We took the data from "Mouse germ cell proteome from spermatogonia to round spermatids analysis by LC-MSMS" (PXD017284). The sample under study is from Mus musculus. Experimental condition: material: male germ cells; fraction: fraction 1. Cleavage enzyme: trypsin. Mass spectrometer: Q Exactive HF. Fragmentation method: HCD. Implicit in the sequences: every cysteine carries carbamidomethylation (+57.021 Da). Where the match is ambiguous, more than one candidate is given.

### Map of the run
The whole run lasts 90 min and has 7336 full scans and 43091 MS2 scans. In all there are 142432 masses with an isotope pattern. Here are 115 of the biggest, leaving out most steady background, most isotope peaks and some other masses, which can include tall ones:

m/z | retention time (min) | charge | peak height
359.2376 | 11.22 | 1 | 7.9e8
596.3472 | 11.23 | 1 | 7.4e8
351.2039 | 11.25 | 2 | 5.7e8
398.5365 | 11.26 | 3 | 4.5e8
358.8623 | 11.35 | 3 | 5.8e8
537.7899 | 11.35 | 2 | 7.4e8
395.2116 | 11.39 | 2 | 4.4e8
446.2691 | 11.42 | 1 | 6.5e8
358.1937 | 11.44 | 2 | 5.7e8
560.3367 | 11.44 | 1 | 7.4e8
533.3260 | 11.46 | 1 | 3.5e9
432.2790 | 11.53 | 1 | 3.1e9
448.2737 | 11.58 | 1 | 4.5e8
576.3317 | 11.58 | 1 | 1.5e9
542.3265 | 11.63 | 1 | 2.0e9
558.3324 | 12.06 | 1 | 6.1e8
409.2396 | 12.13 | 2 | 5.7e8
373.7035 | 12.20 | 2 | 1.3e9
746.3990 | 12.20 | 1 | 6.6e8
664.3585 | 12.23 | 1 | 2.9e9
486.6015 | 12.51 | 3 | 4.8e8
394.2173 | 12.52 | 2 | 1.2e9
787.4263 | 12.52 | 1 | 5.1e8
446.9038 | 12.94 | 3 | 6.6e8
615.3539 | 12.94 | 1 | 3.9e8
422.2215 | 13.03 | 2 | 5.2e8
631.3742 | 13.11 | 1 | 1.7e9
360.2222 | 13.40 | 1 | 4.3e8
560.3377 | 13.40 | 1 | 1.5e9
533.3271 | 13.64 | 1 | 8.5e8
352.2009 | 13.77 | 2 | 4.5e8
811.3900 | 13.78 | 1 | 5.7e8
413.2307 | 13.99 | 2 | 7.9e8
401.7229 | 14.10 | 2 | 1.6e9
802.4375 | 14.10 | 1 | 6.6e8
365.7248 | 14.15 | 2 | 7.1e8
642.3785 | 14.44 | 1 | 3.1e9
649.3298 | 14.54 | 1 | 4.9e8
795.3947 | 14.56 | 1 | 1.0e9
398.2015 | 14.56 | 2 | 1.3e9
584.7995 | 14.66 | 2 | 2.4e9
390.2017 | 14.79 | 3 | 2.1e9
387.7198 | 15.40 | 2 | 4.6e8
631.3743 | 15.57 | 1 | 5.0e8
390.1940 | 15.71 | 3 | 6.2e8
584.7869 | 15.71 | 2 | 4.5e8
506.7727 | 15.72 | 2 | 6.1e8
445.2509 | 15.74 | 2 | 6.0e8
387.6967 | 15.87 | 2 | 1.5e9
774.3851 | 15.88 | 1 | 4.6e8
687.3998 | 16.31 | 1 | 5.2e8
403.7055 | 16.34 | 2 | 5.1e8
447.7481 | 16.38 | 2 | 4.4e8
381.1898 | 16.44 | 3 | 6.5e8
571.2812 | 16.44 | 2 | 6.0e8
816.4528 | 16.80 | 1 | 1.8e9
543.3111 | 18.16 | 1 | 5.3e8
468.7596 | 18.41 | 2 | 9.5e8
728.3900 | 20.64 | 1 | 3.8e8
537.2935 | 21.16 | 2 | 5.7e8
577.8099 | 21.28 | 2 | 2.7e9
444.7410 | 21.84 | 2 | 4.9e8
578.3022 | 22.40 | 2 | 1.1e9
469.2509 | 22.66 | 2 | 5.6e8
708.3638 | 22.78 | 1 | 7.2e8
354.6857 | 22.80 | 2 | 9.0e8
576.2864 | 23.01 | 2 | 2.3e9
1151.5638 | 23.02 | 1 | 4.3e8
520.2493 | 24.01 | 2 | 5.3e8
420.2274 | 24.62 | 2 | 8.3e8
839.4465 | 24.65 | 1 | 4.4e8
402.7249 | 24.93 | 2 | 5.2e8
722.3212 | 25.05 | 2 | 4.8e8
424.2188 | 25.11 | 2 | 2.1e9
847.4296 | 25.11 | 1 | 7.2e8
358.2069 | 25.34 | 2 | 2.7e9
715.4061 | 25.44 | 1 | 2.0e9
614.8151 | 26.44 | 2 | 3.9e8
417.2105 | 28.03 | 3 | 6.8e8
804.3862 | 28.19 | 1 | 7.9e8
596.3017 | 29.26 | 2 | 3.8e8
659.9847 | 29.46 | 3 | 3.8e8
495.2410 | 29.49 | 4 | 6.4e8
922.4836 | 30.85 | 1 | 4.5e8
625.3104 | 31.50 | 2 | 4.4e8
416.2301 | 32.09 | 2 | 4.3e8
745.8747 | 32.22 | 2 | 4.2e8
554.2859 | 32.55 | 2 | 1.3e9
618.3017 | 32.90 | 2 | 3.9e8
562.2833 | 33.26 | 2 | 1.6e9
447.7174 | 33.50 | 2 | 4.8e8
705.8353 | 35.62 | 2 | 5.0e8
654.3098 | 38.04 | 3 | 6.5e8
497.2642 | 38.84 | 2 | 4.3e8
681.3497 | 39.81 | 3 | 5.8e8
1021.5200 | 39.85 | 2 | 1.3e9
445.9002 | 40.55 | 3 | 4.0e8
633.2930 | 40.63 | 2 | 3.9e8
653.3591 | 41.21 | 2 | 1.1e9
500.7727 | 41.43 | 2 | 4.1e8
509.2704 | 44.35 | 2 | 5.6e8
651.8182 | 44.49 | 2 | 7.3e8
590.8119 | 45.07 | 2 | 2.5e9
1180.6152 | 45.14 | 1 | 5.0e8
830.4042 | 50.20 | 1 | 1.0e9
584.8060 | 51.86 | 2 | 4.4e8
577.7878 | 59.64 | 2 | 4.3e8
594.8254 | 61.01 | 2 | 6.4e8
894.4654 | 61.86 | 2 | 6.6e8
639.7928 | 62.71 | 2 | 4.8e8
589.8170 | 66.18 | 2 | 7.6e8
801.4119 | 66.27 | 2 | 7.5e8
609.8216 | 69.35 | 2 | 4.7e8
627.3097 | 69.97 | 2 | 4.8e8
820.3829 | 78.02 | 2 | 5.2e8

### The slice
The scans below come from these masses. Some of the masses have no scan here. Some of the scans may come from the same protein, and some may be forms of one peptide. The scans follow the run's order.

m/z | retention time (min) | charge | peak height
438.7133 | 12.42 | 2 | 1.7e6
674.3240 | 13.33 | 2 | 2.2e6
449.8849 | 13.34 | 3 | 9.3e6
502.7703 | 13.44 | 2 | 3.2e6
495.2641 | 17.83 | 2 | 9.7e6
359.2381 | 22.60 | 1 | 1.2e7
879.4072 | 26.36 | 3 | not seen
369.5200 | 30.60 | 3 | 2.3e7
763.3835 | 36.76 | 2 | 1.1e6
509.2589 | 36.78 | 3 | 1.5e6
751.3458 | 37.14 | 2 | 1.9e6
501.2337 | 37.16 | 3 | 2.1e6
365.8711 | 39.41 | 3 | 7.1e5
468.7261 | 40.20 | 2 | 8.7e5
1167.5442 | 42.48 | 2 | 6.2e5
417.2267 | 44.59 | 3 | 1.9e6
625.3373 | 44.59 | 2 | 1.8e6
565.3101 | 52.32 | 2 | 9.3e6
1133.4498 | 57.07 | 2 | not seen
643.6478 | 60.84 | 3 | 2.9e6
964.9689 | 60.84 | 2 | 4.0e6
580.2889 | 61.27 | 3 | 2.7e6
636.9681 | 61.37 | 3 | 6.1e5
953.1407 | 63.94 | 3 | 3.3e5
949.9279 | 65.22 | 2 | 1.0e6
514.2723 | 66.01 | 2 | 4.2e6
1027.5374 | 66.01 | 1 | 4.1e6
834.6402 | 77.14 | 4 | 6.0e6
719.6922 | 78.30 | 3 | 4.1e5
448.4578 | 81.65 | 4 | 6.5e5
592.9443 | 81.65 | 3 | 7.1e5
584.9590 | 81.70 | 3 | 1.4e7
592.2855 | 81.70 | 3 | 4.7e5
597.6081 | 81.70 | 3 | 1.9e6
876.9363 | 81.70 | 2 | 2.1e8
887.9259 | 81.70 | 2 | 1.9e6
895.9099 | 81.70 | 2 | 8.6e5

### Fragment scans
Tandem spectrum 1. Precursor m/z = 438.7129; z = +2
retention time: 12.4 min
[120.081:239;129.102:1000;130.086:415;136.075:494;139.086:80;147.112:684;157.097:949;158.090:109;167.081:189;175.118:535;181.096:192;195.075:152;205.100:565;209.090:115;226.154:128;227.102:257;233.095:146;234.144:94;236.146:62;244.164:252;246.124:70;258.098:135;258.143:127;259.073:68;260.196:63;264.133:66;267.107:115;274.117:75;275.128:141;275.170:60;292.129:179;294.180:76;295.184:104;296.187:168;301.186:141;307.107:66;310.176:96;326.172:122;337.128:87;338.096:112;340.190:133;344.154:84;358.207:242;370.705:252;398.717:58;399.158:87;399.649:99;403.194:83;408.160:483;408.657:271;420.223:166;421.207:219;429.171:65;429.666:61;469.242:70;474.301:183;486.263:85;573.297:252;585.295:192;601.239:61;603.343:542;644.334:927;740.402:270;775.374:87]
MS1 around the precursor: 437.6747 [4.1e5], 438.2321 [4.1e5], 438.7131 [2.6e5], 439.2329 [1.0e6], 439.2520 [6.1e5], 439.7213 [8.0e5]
Best match: TMASQGGPK, high, 99%
From: Conserved oligomeric Golgi complex subunit 3 (Cog3, Q8CI04)
Matched peaks: [(147.112, "y1"), (244.164, "y2"), (301.186, "y3"), (358.207, "y4"), (486.263, "y5"), (573.297, "y6"), (644.334, "y7"), (775.374, "y8"), (233.095, "b2"), (129.102, "y1-H2O"), (130.086, "y1-NH3"), (226.154, "y2-H2O"), (469.242, "y5-NH3"), (205.100, "a2"), (344.154, "int(ASQG)")]

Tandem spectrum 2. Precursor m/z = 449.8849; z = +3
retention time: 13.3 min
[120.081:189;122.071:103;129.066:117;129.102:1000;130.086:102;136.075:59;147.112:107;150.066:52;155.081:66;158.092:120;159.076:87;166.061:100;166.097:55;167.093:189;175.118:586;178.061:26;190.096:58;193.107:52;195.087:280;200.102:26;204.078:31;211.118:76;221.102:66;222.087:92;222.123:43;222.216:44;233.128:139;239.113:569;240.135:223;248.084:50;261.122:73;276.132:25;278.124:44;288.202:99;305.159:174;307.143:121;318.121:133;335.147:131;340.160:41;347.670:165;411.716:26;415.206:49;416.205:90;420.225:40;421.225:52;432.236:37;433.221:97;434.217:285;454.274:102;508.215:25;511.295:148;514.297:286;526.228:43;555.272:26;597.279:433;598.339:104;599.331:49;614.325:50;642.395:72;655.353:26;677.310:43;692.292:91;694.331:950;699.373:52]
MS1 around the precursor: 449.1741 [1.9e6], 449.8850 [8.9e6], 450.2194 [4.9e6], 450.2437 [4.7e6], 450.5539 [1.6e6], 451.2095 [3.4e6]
Best match: THTGEKPYVCR, high, 99%
From: Histone-lysine N-methyltransferase PRDM9 (Prdm9, Q96EQ9)
Matched peaks: [(175.118, "y1"), (335.147, "y2"), (434.217, "y3"), (597.279, "y4"), (694.331, "y5"), (347.670, "y5(2+)"), (411.716, "y6(2+)"), (555.272, "y9(2+)"), (239.113, "b2"), (340.160, "b3"), (526.228, "b5"), (158.092, "y1-NH3"), (318.121, "y2-NH3"), (416.205, "y3-H2O"), (677.310, "y5-NH3"), (221.102, "b2-H2O"), (508.215, "b5-H2O"), (211.118, "a2"), (159.076, "int(TG)"), (233.128, "int(PY-CO)"), (261.122, "int(PY)"), (136.075, "imm. Y")]

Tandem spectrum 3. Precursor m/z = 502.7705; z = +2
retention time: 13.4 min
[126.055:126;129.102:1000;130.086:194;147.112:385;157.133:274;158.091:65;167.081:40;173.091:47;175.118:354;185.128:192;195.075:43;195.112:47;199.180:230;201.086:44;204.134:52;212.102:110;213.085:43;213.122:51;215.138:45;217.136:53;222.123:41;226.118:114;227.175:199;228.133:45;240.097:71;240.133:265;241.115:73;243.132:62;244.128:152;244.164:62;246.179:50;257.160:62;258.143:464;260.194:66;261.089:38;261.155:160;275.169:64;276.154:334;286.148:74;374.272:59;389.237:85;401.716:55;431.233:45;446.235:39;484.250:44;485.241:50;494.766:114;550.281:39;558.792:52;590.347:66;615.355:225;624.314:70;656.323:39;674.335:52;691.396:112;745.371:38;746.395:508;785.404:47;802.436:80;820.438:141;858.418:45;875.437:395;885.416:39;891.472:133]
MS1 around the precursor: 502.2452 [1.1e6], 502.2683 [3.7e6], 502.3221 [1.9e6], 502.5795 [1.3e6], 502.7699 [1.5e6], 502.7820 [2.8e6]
Best match: KEMIAQQR via the M+1 peak, fairly high, 85%
From: Survival of motor neuron-related-splicing factor 30 (Smndc1, Q8BGT7)
Matched peaks: [(175.118, "y1"), (431.233, "y3"), (615.355, "y5"), (746.395, "y6"), (875.437, "y7"), (258.143, "b2"), (158.091, "y1-NH3"), (286.148, "y2-NH3"), (858.418, "y7-NH3"), (240.133, "b2-H2O"), (241.115, "b2-NH3"), (485.241, "b4-NH3")]

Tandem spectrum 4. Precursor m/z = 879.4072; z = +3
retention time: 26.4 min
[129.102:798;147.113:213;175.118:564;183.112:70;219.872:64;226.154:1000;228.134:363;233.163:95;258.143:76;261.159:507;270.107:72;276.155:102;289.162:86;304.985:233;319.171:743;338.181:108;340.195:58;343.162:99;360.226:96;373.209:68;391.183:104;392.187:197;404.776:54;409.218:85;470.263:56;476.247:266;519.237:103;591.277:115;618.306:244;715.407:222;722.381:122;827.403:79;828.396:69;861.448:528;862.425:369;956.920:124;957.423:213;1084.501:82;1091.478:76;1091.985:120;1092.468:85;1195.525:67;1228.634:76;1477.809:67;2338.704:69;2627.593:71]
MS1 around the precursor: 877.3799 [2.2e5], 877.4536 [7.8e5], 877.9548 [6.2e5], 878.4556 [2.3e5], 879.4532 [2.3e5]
Best match: INPKPGDPCSDQLQEQHVDSQNK via the M+2 peak, fairly high, 90%
From: Histone-lysine N-methyltransferase PRDM9 (Prdm9, Q96EQ9)
Matched peaks: [(147.113, "y1"), (261.159, "y2"), (476.247, "y4"), (591.277, "y5"), (827.403, "y7"), (1084.501, "y9"), (828.396, "y14(2+)"), (956.920, "y16(2+)"), (1091.478, "y19(2+)"), (228.134, "b2"), (722.381, "b7"), (129.102, "y1-H2O"), (1195.525, "y10-NH3"), (270.107, "int(PGD)"), (957.423, "y16(2+) iso1"), (1091.985, "y19(2+) iso1")]

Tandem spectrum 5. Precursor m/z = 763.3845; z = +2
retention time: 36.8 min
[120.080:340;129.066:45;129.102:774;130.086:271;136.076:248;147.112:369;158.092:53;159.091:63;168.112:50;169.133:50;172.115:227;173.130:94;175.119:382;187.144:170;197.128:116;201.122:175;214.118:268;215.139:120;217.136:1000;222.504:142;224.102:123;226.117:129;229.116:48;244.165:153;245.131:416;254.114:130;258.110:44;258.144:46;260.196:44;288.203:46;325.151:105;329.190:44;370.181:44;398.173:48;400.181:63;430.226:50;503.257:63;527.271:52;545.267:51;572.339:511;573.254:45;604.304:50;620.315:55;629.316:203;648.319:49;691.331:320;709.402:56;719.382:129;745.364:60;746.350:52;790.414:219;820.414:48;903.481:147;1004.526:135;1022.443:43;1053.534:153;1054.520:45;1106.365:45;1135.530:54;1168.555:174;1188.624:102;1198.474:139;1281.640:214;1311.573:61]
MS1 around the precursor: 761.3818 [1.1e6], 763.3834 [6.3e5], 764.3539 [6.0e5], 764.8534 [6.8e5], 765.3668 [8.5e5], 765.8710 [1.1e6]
Best match: MLLDSEQHPSQLK, high, 99%
From: Pyrroline-5-carboxylate reductase 1, mitochondrial (Pycr1, Q922W5)
Matched peaks: [(147.112, "y1"), (260.196, "y2"), (572.339, "y5"), (709.402, "y6"), (1053.534, "y9"), (527.271, "y9(2+)"), (1168.555, "y10"), (1281.640, "y11"), (245.131, "b2"), (129.102, "y1-H2O"), (130.086, "y1-NH3"), (217.136, "a2")]

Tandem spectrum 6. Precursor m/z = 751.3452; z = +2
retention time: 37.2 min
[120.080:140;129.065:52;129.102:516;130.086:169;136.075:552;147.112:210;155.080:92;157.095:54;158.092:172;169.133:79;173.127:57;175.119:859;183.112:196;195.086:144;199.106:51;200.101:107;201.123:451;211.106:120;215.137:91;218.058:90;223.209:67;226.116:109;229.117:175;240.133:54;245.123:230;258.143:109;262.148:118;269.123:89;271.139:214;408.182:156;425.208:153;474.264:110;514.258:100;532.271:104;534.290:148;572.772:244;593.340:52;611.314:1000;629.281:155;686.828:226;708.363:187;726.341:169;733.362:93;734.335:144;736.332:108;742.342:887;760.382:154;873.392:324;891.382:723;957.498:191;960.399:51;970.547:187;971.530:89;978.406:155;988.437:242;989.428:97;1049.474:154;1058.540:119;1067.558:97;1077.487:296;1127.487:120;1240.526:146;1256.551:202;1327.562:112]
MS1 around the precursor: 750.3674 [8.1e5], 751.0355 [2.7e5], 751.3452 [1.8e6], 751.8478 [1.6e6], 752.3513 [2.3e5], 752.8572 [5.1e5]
Best match: EVERDFDSVYSR, high, 99%
From: Small G protein signaling modulator 3 (Sgsm3, Q8VCZ6)
Matched peaks: [(175.119, "y1"), (262.148, "y2"), (425.208, "y3"), (611.314, "y5"), (726.341, "y6"), (988.437, "y8"), (572.772, "y9(2+)"), (686.828, "y11(2+)"), (229.117, "b2"), (514.258, "b4"), (629.281, "b5"), (891.382, "b7"), (978.406, "b8"), (1077.487, "b9"), (1240.526, "b10"), (1327.562, "b11"), (158.092, "y1-NH3"), (245.123, "y2-NH3"), (408.182, "y3-NH3"), (1256.551, "y10-NH3"), (211.106, "b2-H2O"), (960.399, "b8-H2O"), (201.123, "a2"), (742.342, "precursor-H2O(2+)"), (120.080, "imm. F"), (136.075, "imm. Y")]

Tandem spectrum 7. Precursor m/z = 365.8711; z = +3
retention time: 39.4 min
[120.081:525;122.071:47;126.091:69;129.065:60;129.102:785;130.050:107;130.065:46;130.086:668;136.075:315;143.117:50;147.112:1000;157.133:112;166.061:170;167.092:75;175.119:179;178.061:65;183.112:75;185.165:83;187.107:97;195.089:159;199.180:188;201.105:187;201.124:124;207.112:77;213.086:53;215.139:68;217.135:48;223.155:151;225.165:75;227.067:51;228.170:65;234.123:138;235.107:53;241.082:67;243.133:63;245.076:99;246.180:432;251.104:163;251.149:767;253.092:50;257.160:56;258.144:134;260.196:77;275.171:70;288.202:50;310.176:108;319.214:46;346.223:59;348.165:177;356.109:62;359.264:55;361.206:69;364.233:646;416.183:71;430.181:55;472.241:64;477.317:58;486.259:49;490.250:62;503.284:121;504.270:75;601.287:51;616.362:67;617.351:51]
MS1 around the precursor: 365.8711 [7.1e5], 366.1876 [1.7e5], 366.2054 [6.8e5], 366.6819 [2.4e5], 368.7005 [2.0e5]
Best match: IHLLEEDVK, high, 99%
From: CDK5 regulatory subunit-associated protein 2 (Cdk5rap2, Q8K389)
Matched peaks: [(147.112, "y1"), (246.180, "y2"), (361.206, "y3"), (490.250, "y4"), (251.149, "b2"), (364.233, "b3"), (477.317, "b4"), (129.102, "y1-H2O"), (130.086, "y1-NH3"), (228.170, "y2-H2O"), (472.241, "y4-H2O"), (601.287, "y5-H2O"), (346.223, "b3-H2O"), (223.155, "a2"), (215.139, "int(LE-CO)"), (227.067, "int(ED-H2O)"), (243.133, "int(LE)"), (245.076, "int(ED)")]

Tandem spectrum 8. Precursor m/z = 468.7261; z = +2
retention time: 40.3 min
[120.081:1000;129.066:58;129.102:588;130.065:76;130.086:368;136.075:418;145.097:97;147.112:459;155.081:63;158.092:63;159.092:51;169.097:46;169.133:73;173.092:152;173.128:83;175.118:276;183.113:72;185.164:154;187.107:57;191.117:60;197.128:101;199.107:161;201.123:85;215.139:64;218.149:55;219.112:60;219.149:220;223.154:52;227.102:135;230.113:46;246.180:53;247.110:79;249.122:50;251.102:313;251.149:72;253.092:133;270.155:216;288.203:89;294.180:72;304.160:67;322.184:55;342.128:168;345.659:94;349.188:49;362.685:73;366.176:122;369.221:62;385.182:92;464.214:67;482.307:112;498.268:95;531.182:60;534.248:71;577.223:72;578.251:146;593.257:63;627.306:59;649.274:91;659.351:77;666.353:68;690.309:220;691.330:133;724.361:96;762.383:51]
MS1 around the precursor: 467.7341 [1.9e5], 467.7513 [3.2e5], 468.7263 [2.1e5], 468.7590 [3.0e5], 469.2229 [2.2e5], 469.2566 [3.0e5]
Best match: VFPEDMAK, high, 99%
From: Mediator of RNA polymerase II transcription subunit 10 (Med10, Q9CXU0)
Matched peaks: [(147.112, "y1"), (218.149, "y2"), (349.188, "y3"), (464.214, "y4"), (593.257, "y5"), (690.309, "y6"), (345.659, "y6(2+)"), (129.102, "y1-H2O"), (130.086, "y1-NH3"), (201.123, "y2-NH3"), (219.149, "a2"), (342.128, "int(PED)"), (120.081, "imm. F")]

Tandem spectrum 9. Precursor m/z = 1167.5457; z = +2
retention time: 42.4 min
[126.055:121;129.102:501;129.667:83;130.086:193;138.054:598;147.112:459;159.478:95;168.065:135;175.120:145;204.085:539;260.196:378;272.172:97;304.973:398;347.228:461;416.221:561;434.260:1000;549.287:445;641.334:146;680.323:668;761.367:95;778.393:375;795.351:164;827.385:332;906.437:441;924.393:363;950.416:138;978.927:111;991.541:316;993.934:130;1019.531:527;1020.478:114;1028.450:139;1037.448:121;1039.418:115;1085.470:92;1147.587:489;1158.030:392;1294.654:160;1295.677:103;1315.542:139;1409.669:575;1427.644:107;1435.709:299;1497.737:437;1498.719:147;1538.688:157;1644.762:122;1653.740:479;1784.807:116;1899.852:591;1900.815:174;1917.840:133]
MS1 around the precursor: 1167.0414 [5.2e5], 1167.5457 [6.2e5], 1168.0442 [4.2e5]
Best match: ASTRPQHQIQFDEDMDSSLK via the M+1 peak, high, 99%
From: Small ribosomal subunit protein mS31 (Mrps31, Q61733)
Matched peaks: [(147.112, "y1"), (260.196, "y2"), (347.228, "y3"), (434.260, "y4"), (549.287, "y5"), (680.323, "y6"), (795.351, "y7"), (924.393, "y8"), (1039.418, "y9"), (1427.644, "y12"), (1917.840, "y16"), (416.221, "b4"), (641.334, "b6"), (778.393, "b7"), (906.437, "b8"), (1019.531, "b9"), (1147.587, "b10"), (1294.654, "b11"), (1409.669, "b12"), (1653.740, "b14"), (827.385, "b14(2+)"), (1784.807, "b15"), (1899.852, "b16"), (950.416, "b16(2+)"), (993.934, "b17(2+)"), (1037.448, "b18(2+)"), (129.102, "y1-H2O"), (130.086, "y1-NH3"), (1538.688, "y13-NH3"), (1900.815, "y16-NH3"), (761.367, "b7-NH3"), (1028.450, "b18-H2O(2+)"), (1085.470, "b19-NH3(2+)"), (991.541, "a9"), (1158.030, "precursor-H2O(2+)")]

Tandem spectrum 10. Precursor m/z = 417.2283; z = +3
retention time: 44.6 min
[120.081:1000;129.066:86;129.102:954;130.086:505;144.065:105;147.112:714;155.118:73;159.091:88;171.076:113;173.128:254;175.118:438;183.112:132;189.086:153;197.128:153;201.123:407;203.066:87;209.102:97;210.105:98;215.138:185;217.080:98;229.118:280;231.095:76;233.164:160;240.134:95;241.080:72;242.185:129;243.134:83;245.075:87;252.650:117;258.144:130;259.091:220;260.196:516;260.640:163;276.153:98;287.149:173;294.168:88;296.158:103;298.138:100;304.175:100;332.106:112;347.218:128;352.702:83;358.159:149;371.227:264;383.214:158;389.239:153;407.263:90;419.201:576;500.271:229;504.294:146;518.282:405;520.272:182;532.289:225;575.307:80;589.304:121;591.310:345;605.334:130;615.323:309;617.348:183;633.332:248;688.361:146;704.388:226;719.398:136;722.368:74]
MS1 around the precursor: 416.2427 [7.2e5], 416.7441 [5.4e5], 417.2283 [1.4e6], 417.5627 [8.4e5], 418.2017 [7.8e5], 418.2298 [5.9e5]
Best match: FRDLTVEELK, high, 99%
From: Ubiquitin-conjugating enzyme E2 variant 3 (Uevld, Q3U1V6)
Matched peaks: [(147.112, "y1"), (260.196, "y2"), (389.239, "y3"), (518.282, "y4"), (617.348, "y5"), (304.175, "b2"), (419.201, "b3"), (210.105, "b3(2+)"), (532.289, "b4"), (633.332, "b5"), (129.102, "y1-H2O"), (130.086, "y1-NH3"), (242.185, "y2-H2O"), (371.227, "y3-H2O"), (500.271, "y4-H2O"), (287.149, "b2-NH3"), (615.323, "b5-H2O"), (504.294, "a4"), (605.334, "a5"), (173.128, "int(TV-CO)"), (183.112, "int(TV-H2O)"), (197.128, "int(LT-H2O)"), (201.123, "int(TV)"), (215.138, "int(LT)"), (229.118, "int(DL)"), (231.095, "int(EE-CO)"), (241.080, "int(EE-H2O)"), (243.134, "int(EL)"), (259.091, "int(EE)"), (358.159, "int(VEE)"), (120.081, "imm. F")]

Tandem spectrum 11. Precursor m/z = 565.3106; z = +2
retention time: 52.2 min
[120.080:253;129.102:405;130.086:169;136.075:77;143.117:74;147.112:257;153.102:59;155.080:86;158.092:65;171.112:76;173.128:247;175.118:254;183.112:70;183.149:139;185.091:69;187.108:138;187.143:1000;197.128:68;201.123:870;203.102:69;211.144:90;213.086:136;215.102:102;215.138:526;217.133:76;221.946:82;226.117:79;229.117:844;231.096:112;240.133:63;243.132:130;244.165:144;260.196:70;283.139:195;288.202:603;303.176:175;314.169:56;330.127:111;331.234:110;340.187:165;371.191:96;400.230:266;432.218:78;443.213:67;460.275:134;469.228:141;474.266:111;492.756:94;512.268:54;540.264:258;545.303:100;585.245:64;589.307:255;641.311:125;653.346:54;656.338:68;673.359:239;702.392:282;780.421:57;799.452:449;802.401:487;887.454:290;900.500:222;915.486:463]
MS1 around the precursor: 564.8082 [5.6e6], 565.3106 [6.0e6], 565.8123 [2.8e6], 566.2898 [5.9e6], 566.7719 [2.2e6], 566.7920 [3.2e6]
Best match: TLIEQIEQR, high, 99%
From: Conserved oligomeric Golgi complex subunit 3 (Cog3, Q8CI04)
Matched peaks: [(175.118, "y1"), (303.176, "y2"), (432.218, "y3"), (545.303, "y4"), (673.359, "y5"), (802.401, "y6"), (915.486, "y7"), (215.138, "b2"), (158.092, "y1-NH3"), (656.338, "y5-NH3"), (197.128, "b2-H2O"), (187.143, "a2"), (371.191, "int(IEQ)")]

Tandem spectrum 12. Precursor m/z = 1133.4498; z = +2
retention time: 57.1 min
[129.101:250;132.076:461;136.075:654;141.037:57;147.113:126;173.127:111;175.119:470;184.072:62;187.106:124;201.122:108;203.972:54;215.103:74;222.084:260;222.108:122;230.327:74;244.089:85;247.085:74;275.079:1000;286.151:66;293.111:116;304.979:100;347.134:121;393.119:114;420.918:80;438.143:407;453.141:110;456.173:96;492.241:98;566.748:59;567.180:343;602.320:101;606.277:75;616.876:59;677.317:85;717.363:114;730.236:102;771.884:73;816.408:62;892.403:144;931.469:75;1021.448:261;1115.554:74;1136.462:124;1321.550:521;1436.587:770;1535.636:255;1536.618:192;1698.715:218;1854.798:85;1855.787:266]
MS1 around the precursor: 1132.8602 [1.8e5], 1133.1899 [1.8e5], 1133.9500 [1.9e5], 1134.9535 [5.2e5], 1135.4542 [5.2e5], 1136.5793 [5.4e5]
Best match: NCYEYVDGQDESQANWMR via the M+1 peak, high, 99%
From: Histone-lysine N-methyltransferase PRDM9 (Prdm9, Q96EQ9)
Matched peaks: [(175.119, "y1"), (492.241, "y3"), (606.277, "y4"), (677.317, "y5"), (892.403, "y7"), (1021.448, "y8"), (1136.462, "y9"), (1321.550, "y11"), (1436.587, "y12"), (1535.636, "y13"), (1698.715, "y14"), (275.079, "b2"), (438.143, "b3"), (567.180, "b4"), (730.236, "b5"), (247.085, "a2"), (187.106, "int(VD-CO)"), (215.103, "int(VD)"), (244.089, "int(QD)"), (293.111, "int(YE)"), (453.141, "int(CYE)"), (456.173, "int(YEY)"), (136.075, "imm. Y")]

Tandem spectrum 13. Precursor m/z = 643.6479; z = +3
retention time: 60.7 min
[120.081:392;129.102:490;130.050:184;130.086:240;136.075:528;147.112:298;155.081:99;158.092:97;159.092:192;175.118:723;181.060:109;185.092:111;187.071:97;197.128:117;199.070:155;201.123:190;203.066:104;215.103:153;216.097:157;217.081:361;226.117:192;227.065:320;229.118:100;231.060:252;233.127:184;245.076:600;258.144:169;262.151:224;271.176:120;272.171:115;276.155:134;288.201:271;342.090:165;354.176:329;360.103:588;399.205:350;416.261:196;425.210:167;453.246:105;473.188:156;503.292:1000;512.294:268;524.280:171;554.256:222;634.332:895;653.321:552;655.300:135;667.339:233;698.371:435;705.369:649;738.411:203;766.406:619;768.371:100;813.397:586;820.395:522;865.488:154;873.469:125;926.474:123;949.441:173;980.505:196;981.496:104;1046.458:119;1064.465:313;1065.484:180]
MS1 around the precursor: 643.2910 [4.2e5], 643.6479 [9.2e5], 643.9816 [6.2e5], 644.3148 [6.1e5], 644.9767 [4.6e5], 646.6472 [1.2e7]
Best match: VPQQAELVDEDAMSQIR, high, 99%
From: Katanin p80 WD40 repeat-containing subunit B1 (Katnb1, Q8BG40)
Matched peaks: [(175.118, "y1"), (288.201, "y2"), (416.261, "y3"), (503.292, "y4"), (634.332, "y5"), (705.369, "y6"), (820.395, "y7"), (949.441, "y8"), (1064.465, "y9"), (197.128, "b2"), (453.246, "b4"), (524.280, "b5"), (653.321, "b6"), (766.406, "b7"), (980.505, "b9"), (158.092, "y1-NH3"), (271.176, "y2-NH3"), (1046.458, "y9-H2O"), (738.411, "a7"), (342.090, "int(DED-H2O)"), (354.176, "int(PQQ)"), (360.103, "int(DED)"), (425.210, "int(PQQA)"), (554.256, "int(PQQAE)"), (667.339, "int(PQQAEL)")]

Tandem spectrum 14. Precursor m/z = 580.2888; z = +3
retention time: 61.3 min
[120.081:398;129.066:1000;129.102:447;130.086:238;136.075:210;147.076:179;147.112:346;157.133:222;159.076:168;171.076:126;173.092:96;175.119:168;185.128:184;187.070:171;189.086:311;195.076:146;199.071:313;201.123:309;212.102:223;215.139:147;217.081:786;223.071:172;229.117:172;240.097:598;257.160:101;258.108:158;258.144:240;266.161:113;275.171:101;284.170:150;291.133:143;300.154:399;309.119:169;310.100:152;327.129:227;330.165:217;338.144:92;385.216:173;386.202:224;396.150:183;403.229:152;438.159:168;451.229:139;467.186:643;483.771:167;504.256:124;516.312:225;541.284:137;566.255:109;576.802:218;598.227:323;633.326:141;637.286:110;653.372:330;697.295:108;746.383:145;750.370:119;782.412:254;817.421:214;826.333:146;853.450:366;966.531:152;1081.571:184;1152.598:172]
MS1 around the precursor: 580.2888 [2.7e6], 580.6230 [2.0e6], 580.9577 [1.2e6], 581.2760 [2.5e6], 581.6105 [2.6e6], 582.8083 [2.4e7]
Best match: EQSELADLAEHIQQK, high, 99%
From: Conserved oligomeric Golgi complex subunit 3 (Cog3, Q8CI04)
Matched peaks: [(147.112, "y1"), (275.171, "y2"), (403.229, "y3"), (516.312, "y4"), (653.372, "y5"), (782.412, "y6"), (853.450, "y7"), (966.531, "y8"), (483.771, "y8(2+)"), (1081.571, "y9"), (541.284, "y9(2+)"), (1152.598, "y10"), (576.802, "y10(2+)"), (258.108, "b2"), (129.102, "y1-H2O"), (130.086, "y1-NH3"), (257.160, "y2-H2O"), (258.144, "y2-NH3"), (385.216, "y3-H2O"), (386.202, "y3-NH3"), (240.097, "b2-H2O"), (327.129, "b3-H2O"), (300.154, "int(LAD)"), (330.165, "int(SEL)"), (338.144, "int(AEH)"), (451.229, "int(LAEH)")]

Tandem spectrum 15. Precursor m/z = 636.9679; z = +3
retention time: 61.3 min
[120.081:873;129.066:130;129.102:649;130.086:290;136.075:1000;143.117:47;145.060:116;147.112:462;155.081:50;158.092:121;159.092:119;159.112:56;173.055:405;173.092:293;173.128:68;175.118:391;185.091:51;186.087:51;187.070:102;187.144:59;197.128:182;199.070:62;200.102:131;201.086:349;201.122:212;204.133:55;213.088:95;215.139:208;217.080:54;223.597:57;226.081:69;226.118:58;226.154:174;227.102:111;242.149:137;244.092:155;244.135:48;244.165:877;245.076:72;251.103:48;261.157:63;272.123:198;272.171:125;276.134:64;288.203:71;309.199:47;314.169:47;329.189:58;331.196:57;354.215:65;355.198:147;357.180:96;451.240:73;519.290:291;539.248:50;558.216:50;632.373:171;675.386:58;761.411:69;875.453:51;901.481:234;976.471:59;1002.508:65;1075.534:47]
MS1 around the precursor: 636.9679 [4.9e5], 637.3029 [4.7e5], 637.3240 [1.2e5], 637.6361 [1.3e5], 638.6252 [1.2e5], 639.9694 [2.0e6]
Best match: AEIQNAEDYNEIFQPK, high, 99%
From: Katanin p80 WD40 repeat-containing subunit B1 (Katnb1, Q8BG40)
Matched peaks: [(147.112, "y1"), (244.165, "y2"), (519.290, "y4"), (632.373, "y5"), (761.411, "y6"), (875.453, "y7"), (201.086, "b2"), (314.169, "b3"), (129.102, "y1-H2O"), (130.086, "y1-NH3"), (226.154, "y2-H2O"), (355.198, "y3-NH3"), (539.248, "b5-NH3"), (173.092, "a2"), (158.092, "int(NA-CO)"), (186.087, "int(NA)"), (217.080, "int(ED-CO)"), (226.081, "int(NE-H2O)"), (226.118, "int(QP)"), (242.149, "int(IQ)"), (244.092, "int(NE)"), (245.076, "int(ED)"), (261.157, "int(IF)"), (276.134, "int(FQ)"), (120.081, "imm. F"), (136.075, "imm. Y")]

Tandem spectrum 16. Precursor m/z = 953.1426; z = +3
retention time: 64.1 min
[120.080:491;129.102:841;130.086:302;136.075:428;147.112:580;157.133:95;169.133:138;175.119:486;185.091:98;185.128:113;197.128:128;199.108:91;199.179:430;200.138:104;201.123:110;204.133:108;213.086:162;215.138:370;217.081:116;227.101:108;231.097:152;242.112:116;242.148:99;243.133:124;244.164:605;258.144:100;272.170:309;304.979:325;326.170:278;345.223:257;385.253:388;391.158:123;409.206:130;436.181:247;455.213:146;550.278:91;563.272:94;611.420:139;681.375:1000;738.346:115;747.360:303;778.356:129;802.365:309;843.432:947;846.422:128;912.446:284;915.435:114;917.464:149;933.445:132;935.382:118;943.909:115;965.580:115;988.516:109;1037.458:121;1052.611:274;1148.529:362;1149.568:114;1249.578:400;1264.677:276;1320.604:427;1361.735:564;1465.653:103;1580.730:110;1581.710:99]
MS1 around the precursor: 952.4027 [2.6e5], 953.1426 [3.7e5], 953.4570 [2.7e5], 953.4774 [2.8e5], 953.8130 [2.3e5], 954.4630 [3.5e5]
Best match: GPSAQPEPDTGVTASTPPDSPQEPLLLR, fairly high, 90%
From: Transmembrane and ubiquitin-like domain-containing protein 1 (Tmub1, Q9JMG3)
Matched peaks: [(175.119, "y1"), (611.420, "y5"), (965.580, "y8"), (1052.611, "y9"), (1264.677, "y11"), (1361.735, "y12"), (681.375, "y12(2+)"), (242.112, "b3"), (1037.458, "b11")]
Likely also present: EITELATCAAVSEADIGR [z=2] - b2 243.133, y3 345.223, y7 747.360, y9 917.464, y11 1148.529, y12 1249.578

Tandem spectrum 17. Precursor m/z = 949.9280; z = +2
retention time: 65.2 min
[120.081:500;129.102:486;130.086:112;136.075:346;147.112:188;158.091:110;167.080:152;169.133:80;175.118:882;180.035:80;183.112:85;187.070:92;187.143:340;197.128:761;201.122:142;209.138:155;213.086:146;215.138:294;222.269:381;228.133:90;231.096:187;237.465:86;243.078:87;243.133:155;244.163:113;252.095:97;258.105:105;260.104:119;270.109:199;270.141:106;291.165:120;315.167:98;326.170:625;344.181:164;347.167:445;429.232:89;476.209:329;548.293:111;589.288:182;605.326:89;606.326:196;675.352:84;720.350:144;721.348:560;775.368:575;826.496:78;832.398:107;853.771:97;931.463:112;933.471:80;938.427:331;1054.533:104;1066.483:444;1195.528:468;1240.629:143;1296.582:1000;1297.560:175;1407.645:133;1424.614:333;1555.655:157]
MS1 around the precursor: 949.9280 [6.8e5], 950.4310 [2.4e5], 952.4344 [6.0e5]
Best match: LTEMQTEQYWIEGDR, high, 99%
From: AFG1-like ATPase (Afg1l, Q3V384)
Matched peaks: [(175.118, "y1"), (347.167, "y3"), (476.209, "y4"), (589.288, "y5"), (775.368, "y6"), (938.427, "y7"), (1066.483, "y8"), (1195.528, "y9"), (1296.582, "y10"), (1424.614, "y11"), (1555.655, "y12"), (215.138, "b2"), (344.181, "b3"), (158.091, "y1-NH3"), (197.128, "b2-H2O"), (326.170, "b3-H2O"), (187.143, "a2"), (187.070, "int(EG)"), (213.086, "int(TE-H2O)"), (231.096, "int(TE)"), (243.133, "int(IE)"), (258.105, "int(EQ)"), (260.104, "int(MQ)"), (136.075, "imm. Y")]

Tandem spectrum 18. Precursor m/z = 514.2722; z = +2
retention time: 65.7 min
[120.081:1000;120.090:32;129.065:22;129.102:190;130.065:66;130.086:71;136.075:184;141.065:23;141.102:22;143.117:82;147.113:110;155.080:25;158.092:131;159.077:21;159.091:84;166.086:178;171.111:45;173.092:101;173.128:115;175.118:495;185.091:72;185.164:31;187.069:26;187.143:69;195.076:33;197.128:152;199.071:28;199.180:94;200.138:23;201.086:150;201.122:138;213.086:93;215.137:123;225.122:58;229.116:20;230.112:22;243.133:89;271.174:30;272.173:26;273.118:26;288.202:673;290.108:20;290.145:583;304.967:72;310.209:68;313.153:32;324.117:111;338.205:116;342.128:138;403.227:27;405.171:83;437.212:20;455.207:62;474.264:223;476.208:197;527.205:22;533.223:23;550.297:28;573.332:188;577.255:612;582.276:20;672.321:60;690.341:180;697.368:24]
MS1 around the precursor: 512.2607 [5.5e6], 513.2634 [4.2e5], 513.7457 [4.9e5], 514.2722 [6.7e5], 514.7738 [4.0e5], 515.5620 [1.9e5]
Best match: [-17.0265]-QTELVADLR, high, 99%
From: Small G protein signaling modulator 3 (Sgsm3, Q8VCZ6)
Matched peaks: [(175.118, "y1"), (288.202, "y2"), (403.227, "y3"), (474.264, "y4"), (573.332, "y5"), (213.086, "b2"), (342.128, "b3"), (455.207, "b4"), (158.092, "y1-NH3"), (271.174, "y2-NH3"), (195.076, "b2-H2O"), (324.117, "b3-H2O"), (185.091, "a2")]

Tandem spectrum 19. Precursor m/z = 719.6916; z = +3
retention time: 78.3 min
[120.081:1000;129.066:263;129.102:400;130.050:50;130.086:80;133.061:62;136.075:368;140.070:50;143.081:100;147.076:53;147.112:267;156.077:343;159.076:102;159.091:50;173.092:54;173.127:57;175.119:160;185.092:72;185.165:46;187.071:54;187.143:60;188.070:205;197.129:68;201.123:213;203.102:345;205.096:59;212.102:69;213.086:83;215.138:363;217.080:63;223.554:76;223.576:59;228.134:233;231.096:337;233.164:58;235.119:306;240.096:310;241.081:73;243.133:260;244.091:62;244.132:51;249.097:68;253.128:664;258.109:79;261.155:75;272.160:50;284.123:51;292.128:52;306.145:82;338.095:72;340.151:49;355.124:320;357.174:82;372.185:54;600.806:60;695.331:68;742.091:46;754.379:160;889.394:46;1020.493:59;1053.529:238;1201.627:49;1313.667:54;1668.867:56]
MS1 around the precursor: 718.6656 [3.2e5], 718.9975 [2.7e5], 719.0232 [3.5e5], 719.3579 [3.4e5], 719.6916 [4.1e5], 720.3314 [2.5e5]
Best match: EQDLNLELFGEIHDLQNK via the M+2 peak, fairly high, 90%
From: CDK5 regulatory subunit-associated protein 2 (Cdk5rap2, Q8K389)
Matched peaks: [(147.112, "y1"), (261.155, "y2"), (754.379, "y6"), (1053.529, "y9"), (600.806, "y10(2+)"), (1313.667, "y11"), (258.109, "b2"), (129.102, "y1-H2O"), (130.086, "y1-NH3"), (244.132, "y2-NH3"), (372.185, "y3-NH3"), (240.096, "b2-H2O"), (241.081, "b2-NH3"), (355.124, "b3-H2O"), (695.331, "b6-H2O"), (357.174, "int(QDL)"), (120.081, "imm. F")]

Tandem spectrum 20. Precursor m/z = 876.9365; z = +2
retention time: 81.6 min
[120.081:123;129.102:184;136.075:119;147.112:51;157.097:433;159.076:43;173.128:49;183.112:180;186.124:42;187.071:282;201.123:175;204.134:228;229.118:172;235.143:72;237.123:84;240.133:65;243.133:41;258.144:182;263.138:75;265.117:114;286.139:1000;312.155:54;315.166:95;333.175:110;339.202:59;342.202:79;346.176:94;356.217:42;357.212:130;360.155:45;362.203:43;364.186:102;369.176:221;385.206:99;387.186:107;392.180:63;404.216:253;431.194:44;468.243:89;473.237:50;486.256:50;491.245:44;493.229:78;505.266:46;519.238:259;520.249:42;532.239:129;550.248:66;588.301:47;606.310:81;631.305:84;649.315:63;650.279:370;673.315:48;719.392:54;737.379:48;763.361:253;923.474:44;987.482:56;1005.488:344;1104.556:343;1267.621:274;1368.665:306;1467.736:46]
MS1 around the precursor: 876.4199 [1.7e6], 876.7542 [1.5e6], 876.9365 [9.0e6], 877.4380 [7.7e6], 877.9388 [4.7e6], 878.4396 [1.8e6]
Best match: VGEVTYVELLMDAEGK, high, 99%
From: Heterogeneous nuclear ribonucleoprotein M (Hnrnpm, Q9D0E1)
Matched peaks: [(147.112, "y1"), (204.134, "y2"), (333.175, "y3"), (404.216, "y4"), (519.238, "y5"), (650.279, "y6"), (763.361, "y7"), (1005.488, "y9"), (1104.556, "y10"), (1267.621, "y11"), (1368.665, "y12"), (1467.736, "y13"), (157.097, "b2"), (286.139, "b3"), (385.206, "b4"), (486.256, "b5"), (649.315, "b6"), (186.124, "y2-H2O"), (315.166, "y3-H2O"), (387.186, "y4-NH3"), (987.482, "y9-H2O"), (468.243, "b5-H2O"), (631.305, "b6-H2O"), (129.102, "a2"), (258.144, "a3"), (357.212, "a4"), (159.076, "int(GE-CO)"), (173.128, "int(VT-CO)"), (183.112, "int(VT-H2O)"), (187.071, "int(GE)"), (201.123, "int(VT)"), (229.118, "int(EV)"), (235.143, "int(YV-CO)"), (237.123, "int(TY-CO)"), (243.133, "int(EL)"), (263.138, "int(YV)"), (265.117, "int(TY)"), (342.202, "int(VEL)"), (346.176, "int(VTY-H2O)"), (356.217, "int(ELL)"), (360.155, "int(LMD)"), (364.186, "int(VTY)"), (392.180, "int(YVE)"), (431.194, "int(LMDA)"), (493.229, "int(EVTY)"), (505.266, "int(YVEL)"), (136.075, "imm. Y")]

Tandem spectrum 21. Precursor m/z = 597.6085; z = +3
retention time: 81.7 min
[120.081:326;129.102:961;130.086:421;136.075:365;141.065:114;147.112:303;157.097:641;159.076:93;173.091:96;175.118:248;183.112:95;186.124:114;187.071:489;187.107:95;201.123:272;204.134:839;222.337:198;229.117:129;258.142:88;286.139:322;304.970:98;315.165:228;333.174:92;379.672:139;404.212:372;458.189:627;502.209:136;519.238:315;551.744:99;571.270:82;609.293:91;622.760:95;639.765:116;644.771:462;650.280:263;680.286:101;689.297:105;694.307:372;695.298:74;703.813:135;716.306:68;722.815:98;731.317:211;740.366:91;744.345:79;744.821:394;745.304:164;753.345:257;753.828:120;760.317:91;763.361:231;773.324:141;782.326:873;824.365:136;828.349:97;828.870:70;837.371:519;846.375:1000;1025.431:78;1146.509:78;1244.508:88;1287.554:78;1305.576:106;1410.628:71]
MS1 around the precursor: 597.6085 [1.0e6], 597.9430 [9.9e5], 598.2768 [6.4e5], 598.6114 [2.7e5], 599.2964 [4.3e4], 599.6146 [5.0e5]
Relative to scan 20, this peptide measures about 37.95 Da heavier. The peaks in common include that scan's b3, y1, y2, y3, y4, y5, y6 and y7. Moved by the same mass: scan 20's y11 to 1305.576.
Best match: VGEVTYVELLMDAEGK with a calcium ion in place of two protons (+37.947 Da) (unlocalised), fairly high, 90%
From: Heterogeneous nuclear ribonucleoprotein M (Hnrnpm, Q9D0E1)
Matched peaks: [(147.112, "y1"), (204.134, "y2"), (333.174, "y3"), (404.212, "y4"), (519.238, "y5"), (650.280, "y6"), (763.361, "y7"), (1305.576, "y11"), (703.813, "y12(2+)"), (753.345, "y13(2+)"), (846.375, "y15(2+)"), (157.097, "b2"), (286.139, "b3"), (130.086, "y1-NH3"), (186.124, "y2-H2O"), (187.107, "y2-NH3"), (315.165, "y3-H2O"), (502.209, "y5-NH3"), (1025.431, "y9-H2O"), (1287.554, "y11-H2O"), (644.771, "y11-NH3(2+)"), (695.298, "y12-NH3(2+)"), (744.345, "y13-H2O(2+)"), (837.371, "y15-H2O(2+)"), (129.102, "a2"), (258.142, "a3"), (159.076, "int(GE-CO)"), (183.112, "int(VT-H2O)"), (187.071, "int(GE)"), (201.123, "int(VT)"), (229.117, "int(EV)"), (136.075, "imm. Y")]

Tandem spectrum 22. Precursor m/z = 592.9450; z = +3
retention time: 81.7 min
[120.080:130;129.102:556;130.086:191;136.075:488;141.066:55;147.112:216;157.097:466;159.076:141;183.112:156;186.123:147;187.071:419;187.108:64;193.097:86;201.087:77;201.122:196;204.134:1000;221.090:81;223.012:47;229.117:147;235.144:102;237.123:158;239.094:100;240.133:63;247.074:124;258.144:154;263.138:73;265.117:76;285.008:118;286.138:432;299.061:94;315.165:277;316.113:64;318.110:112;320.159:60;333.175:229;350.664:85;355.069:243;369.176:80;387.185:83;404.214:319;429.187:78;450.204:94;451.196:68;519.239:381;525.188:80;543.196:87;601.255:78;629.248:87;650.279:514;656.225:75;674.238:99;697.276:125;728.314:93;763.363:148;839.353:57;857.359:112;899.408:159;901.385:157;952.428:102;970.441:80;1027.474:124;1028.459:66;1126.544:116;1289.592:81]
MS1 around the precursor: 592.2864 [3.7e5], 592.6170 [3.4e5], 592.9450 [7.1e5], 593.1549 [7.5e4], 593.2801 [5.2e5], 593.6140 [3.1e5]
Relative to scan 20, this peptide measures about 23.95 Da heavier. The peaks in common include that scan's b2, y1, y2, y3, y4, y5, y6 and y7.
Best match: VGEVTYVELLMDAEGK with an aluminium ion in place of three protons (+23.958 Da) (unlocalised), fairly high, 90%
From: Heterogeneous nuclear ribonucleoprotein M (Hnrnpm, Q9D0E1)
Matched peaks: [(147.112, "y1"), (204.134, "y2"), (333.175, "y3"), (404.214, "y4"), (519.239, "y5"), (650.279, "y6"), (763.363, "y7"), (157.097, "b2"), (901.385, "b8"), (130.086, "y1-NH3"), (186.123, "y2-H2O"), (187.108, "y2-NH3"), (315.165, "y3-H2O"), (387.185, "y4-NH3"), (129.102, "a2"), (159.076, "int(DA-CO)"), (183.112, "int(VT-H2O)"), (187.071, "int(DA)"), (201.087, "int(AE)"), (201.122, "int(VT)"), (229.117, "int(VE)"), (235.144, "int(YV-CO)"), (237.123, "int(TY-CO)"), (247.074, "int(MD)"), (263.138, "int(YV)"), (265.117, "int(TY)"), (316.113, "int(DAE)"), (318.110, "int(MDA)"), (136.075, "imm. Y")]

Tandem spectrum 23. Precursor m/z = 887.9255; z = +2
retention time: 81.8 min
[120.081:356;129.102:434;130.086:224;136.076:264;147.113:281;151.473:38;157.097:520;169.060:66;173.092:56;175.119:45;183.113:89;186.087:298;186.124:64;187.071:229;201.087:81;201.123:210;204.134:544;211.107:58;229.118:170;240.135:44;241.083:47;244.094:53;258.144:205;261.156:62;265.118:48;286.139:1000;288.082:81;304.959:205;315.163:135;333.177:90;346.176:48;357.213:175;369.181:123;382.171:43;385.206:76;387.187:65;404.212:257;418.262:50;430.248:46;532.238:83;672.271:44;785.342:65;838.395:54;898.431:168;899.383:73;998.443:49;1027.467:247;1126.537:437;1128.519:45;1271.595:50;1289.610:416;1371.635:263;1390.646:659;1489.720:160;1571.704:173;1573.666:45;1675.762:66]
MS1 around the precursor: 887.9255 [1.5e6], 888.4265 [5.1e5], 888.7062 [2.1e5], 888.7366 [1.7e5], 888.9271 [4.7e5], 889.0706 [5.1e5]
Compared with scan 20, the neutral mass is about 21.98 Da heavier. The peaks in common include scan 20's b2, b3, b4, y1, y2, y3 and y4. Shifted by that mass: scan 20's y6 to 672.271, y7 to 785.342, y9 to 1027.467, y10 to 1126.537, y11 to 1289.610.
Best match: VGEVTYVELLMDAEGK plus a sodium ion in place of a proton (+21.982 Da), site not determined, fairly high, 90%
From: Heterogeneous nuclear ribonucleoprotein M (Hnrnpm, Q9D0E1)
Matched peaks: [(147.113, "y1"), (204.134, "y2"), (333.177, "y3"), (404.212, "y4"), (672.271, "y6"), (785.342, "y7"), (898.431, "y8"), (1027.467, "y9"), (1126.537, "y10"), (1289.610, "y11"), (1390.646, "y12"), (1489.720, "y13"), (1675.762, "y15"), (838.395, "y15(2+)"), (157.097, "b2"), (286.139, "b3"), (385.206, "b4"), (1371.635, "b12"), (1571.704, "b14"), (130.086, "y1-NH3"), (186.124, "y2-H2O"), (315.163, "y3-H2O"), (387.187, "y4-NH3"), (1271.595, "y11-H2O"), (129.102, "a2"), (258.144, "a3"), (357.213, "a4"), (169.060, "int(GE-H2O)"), (173.092, "int(AE-CO)"), (183.113, "int(VT-H2O)"), (187.071, "int(GE)"), (201.087, "int(AE)"), (201.123, "int(VT)"), (211.107, "int(EV-H2O)"), (229.118, "int(EV)"), (265.118, "int(TY)"), (136.076, "imm. Y")]

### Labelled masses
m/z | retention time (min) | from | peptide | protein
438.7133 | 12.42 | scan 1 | TMASQGGPK | Cog3
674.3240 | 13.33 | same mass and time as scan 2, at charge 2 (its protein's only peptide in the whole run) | THTGEKPYVCR | Prdm9 (rests on one peptide)
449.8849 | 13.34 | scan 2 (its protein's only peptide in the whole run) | THTGEKPYVCR | Prdm9 (rests on one peptide)
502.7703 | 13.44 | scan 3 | KEMIAQQR via the M+1 peak | Smndc1
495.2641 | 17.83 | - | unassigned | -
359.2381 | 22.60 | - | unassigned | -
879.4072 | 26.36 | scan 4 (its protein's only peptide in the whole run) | INPKPGDPCSDQLQEQHVDSQNK via the M+2 peak | Prdm9 (rests on one peptide)
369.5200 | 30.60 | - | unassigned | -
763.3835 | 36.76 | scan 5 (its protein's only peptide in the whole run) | MLLDSEQHPSQLK | Pycr1 (rests on one peptide)
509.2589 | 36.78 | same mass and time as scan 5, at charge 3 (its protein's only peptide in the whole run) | MLLDSEQHPSQLK | Pycr1 (rests on one peptide)
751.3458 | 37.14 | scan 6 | EVERDFDSVYSR | Sgsm3
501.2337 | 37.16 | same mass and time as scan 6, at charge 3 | EVERDFDSVYSR | Sgsm3
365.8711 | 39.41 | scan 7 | IHLLEEDVK | Cdk5rap2
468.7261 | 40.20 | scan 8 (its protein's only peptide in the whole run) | VFPEDMAK | Med10 (rests on one peptide)
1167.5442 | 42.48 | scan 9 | ASTRPQHQIQFDEDMDSSLK via the M+1 peak | Mrps31
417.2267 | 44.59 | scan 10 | FRDLTVEELK | Uevld
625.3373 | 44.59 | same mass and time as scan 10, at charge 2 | FRDLTVEELK | Uevld
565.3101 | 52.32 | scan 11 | TLIEQIEQR | Cog3
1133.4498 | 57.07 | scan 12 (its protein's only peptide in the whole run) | NCYEYVDGQDESQANWMR via the M+1 peak | Prdm9 (rests on one peptide)
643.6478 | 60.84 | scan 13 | VPQQAELVDEDAMSQIR | Katnb1
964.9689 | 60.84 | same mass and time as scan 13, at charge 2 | VPQQAELVDEDAMSQIR | Katnb1
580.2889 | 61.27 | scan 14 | EQSELADLAEHIQQK | Cog3
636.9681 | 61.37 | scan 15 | AEIQNAEDYNEIFQPK | Katnb1
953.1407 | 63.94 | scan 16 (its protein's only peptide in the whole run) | GPSAQPEPDTGVTASTPPDSPQEPLLLR | Tmub1 (rests on one peptide)
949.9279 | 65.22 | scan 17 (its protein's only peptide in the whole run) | LTEMQTEQYWIEGDR | Afg1l (rests on one peptide)
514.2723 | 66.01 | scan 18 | [-17.0265]-QTELVADLR | Sgsm3
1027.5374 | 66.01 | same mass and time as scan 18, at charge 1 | [-17.0265]-QTELVADLR | Sgsm3
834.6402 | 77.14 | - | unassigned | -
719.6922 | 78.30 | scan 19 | EQDLNLELFGEIHDLQNK via the M+2 peak | Cdk5rap2
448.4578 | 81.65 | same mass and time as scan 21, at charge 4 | VGEVTYVELLMDAEGK, carrying a calcium ion in place of two protons (+37.947 Da) at an undetermined site | Hnrnpm
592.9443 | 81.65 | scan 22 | VGEVTYVELLMDAEGK with an aluminium ion in place of three protons (+23.958 Da); the site is not settled | Hnrnpm
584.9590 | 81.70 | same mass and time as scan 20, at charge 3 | VGEVTYVELLMDAEGK | Hnrnpm
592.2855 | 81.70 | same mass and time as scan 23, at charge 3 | VGEVTYVELLMDAEGK, carrying a sodium ion in place of a proton (+21.982 Da) at an undetermined site | Hnrnpm
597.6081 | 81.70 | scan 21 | VGEVTYVELLMDAEGK + a calcium ion in place of two protons (+37.947 Da) (site open) | Hnrnpm
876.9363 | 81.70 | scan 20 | VGEVTYVELLMDAEGK | Hnrnpm
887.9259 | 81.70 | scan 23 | VGEVTYVELLMDAEGK and a sodium ion in place of a proton (+21.982 Da), position not fixed by the fragments | Hnrnpm
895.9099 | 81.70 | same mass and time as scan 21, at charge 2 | VGEVTYVELLMDAEGK and a calcium ion in place of two protons (+37.947 Da), position not fixed by the fragments | Hnrnpm

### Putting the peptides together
- Scans 1, 11 and 14: 3 peptides of Conserved oligomeric Golgi complex subunit 3 (Cog3, Q8CI04). These scans cover residues 174-188, 301-309 and 716-724 of its 820 residues.
- Scans 2, 4 and 12: 3 peptides of Histone-lysine N-methyltransferase PRDM9 (Prdm9, Q96EQ9). These scans cover residues 300-317, 423-445 and 530-540 of its 843 residues.
- Scans 6 and 18: 2 peptides of Small G protein signaling modulator 3 (Sgsm3, Q8VCZ6). These scans cover residues 428-436 and 599-610 of its 750 residues.
- Scans 7 and 19: 2 peptides of CDK5 regulatory subunit-associated protein 2 (Cdk5rap2, Q8K389). These scans cover residues 163-171 and 1221-1238 of its 1822 residues.
- Scans 13 and 15: 2 peptides of Katanin p80 WD40 repeat-containing subunit B1 (Katnb1, Q8BG40). These scans cover residues 374-389 and 479-495 of its 658 residues.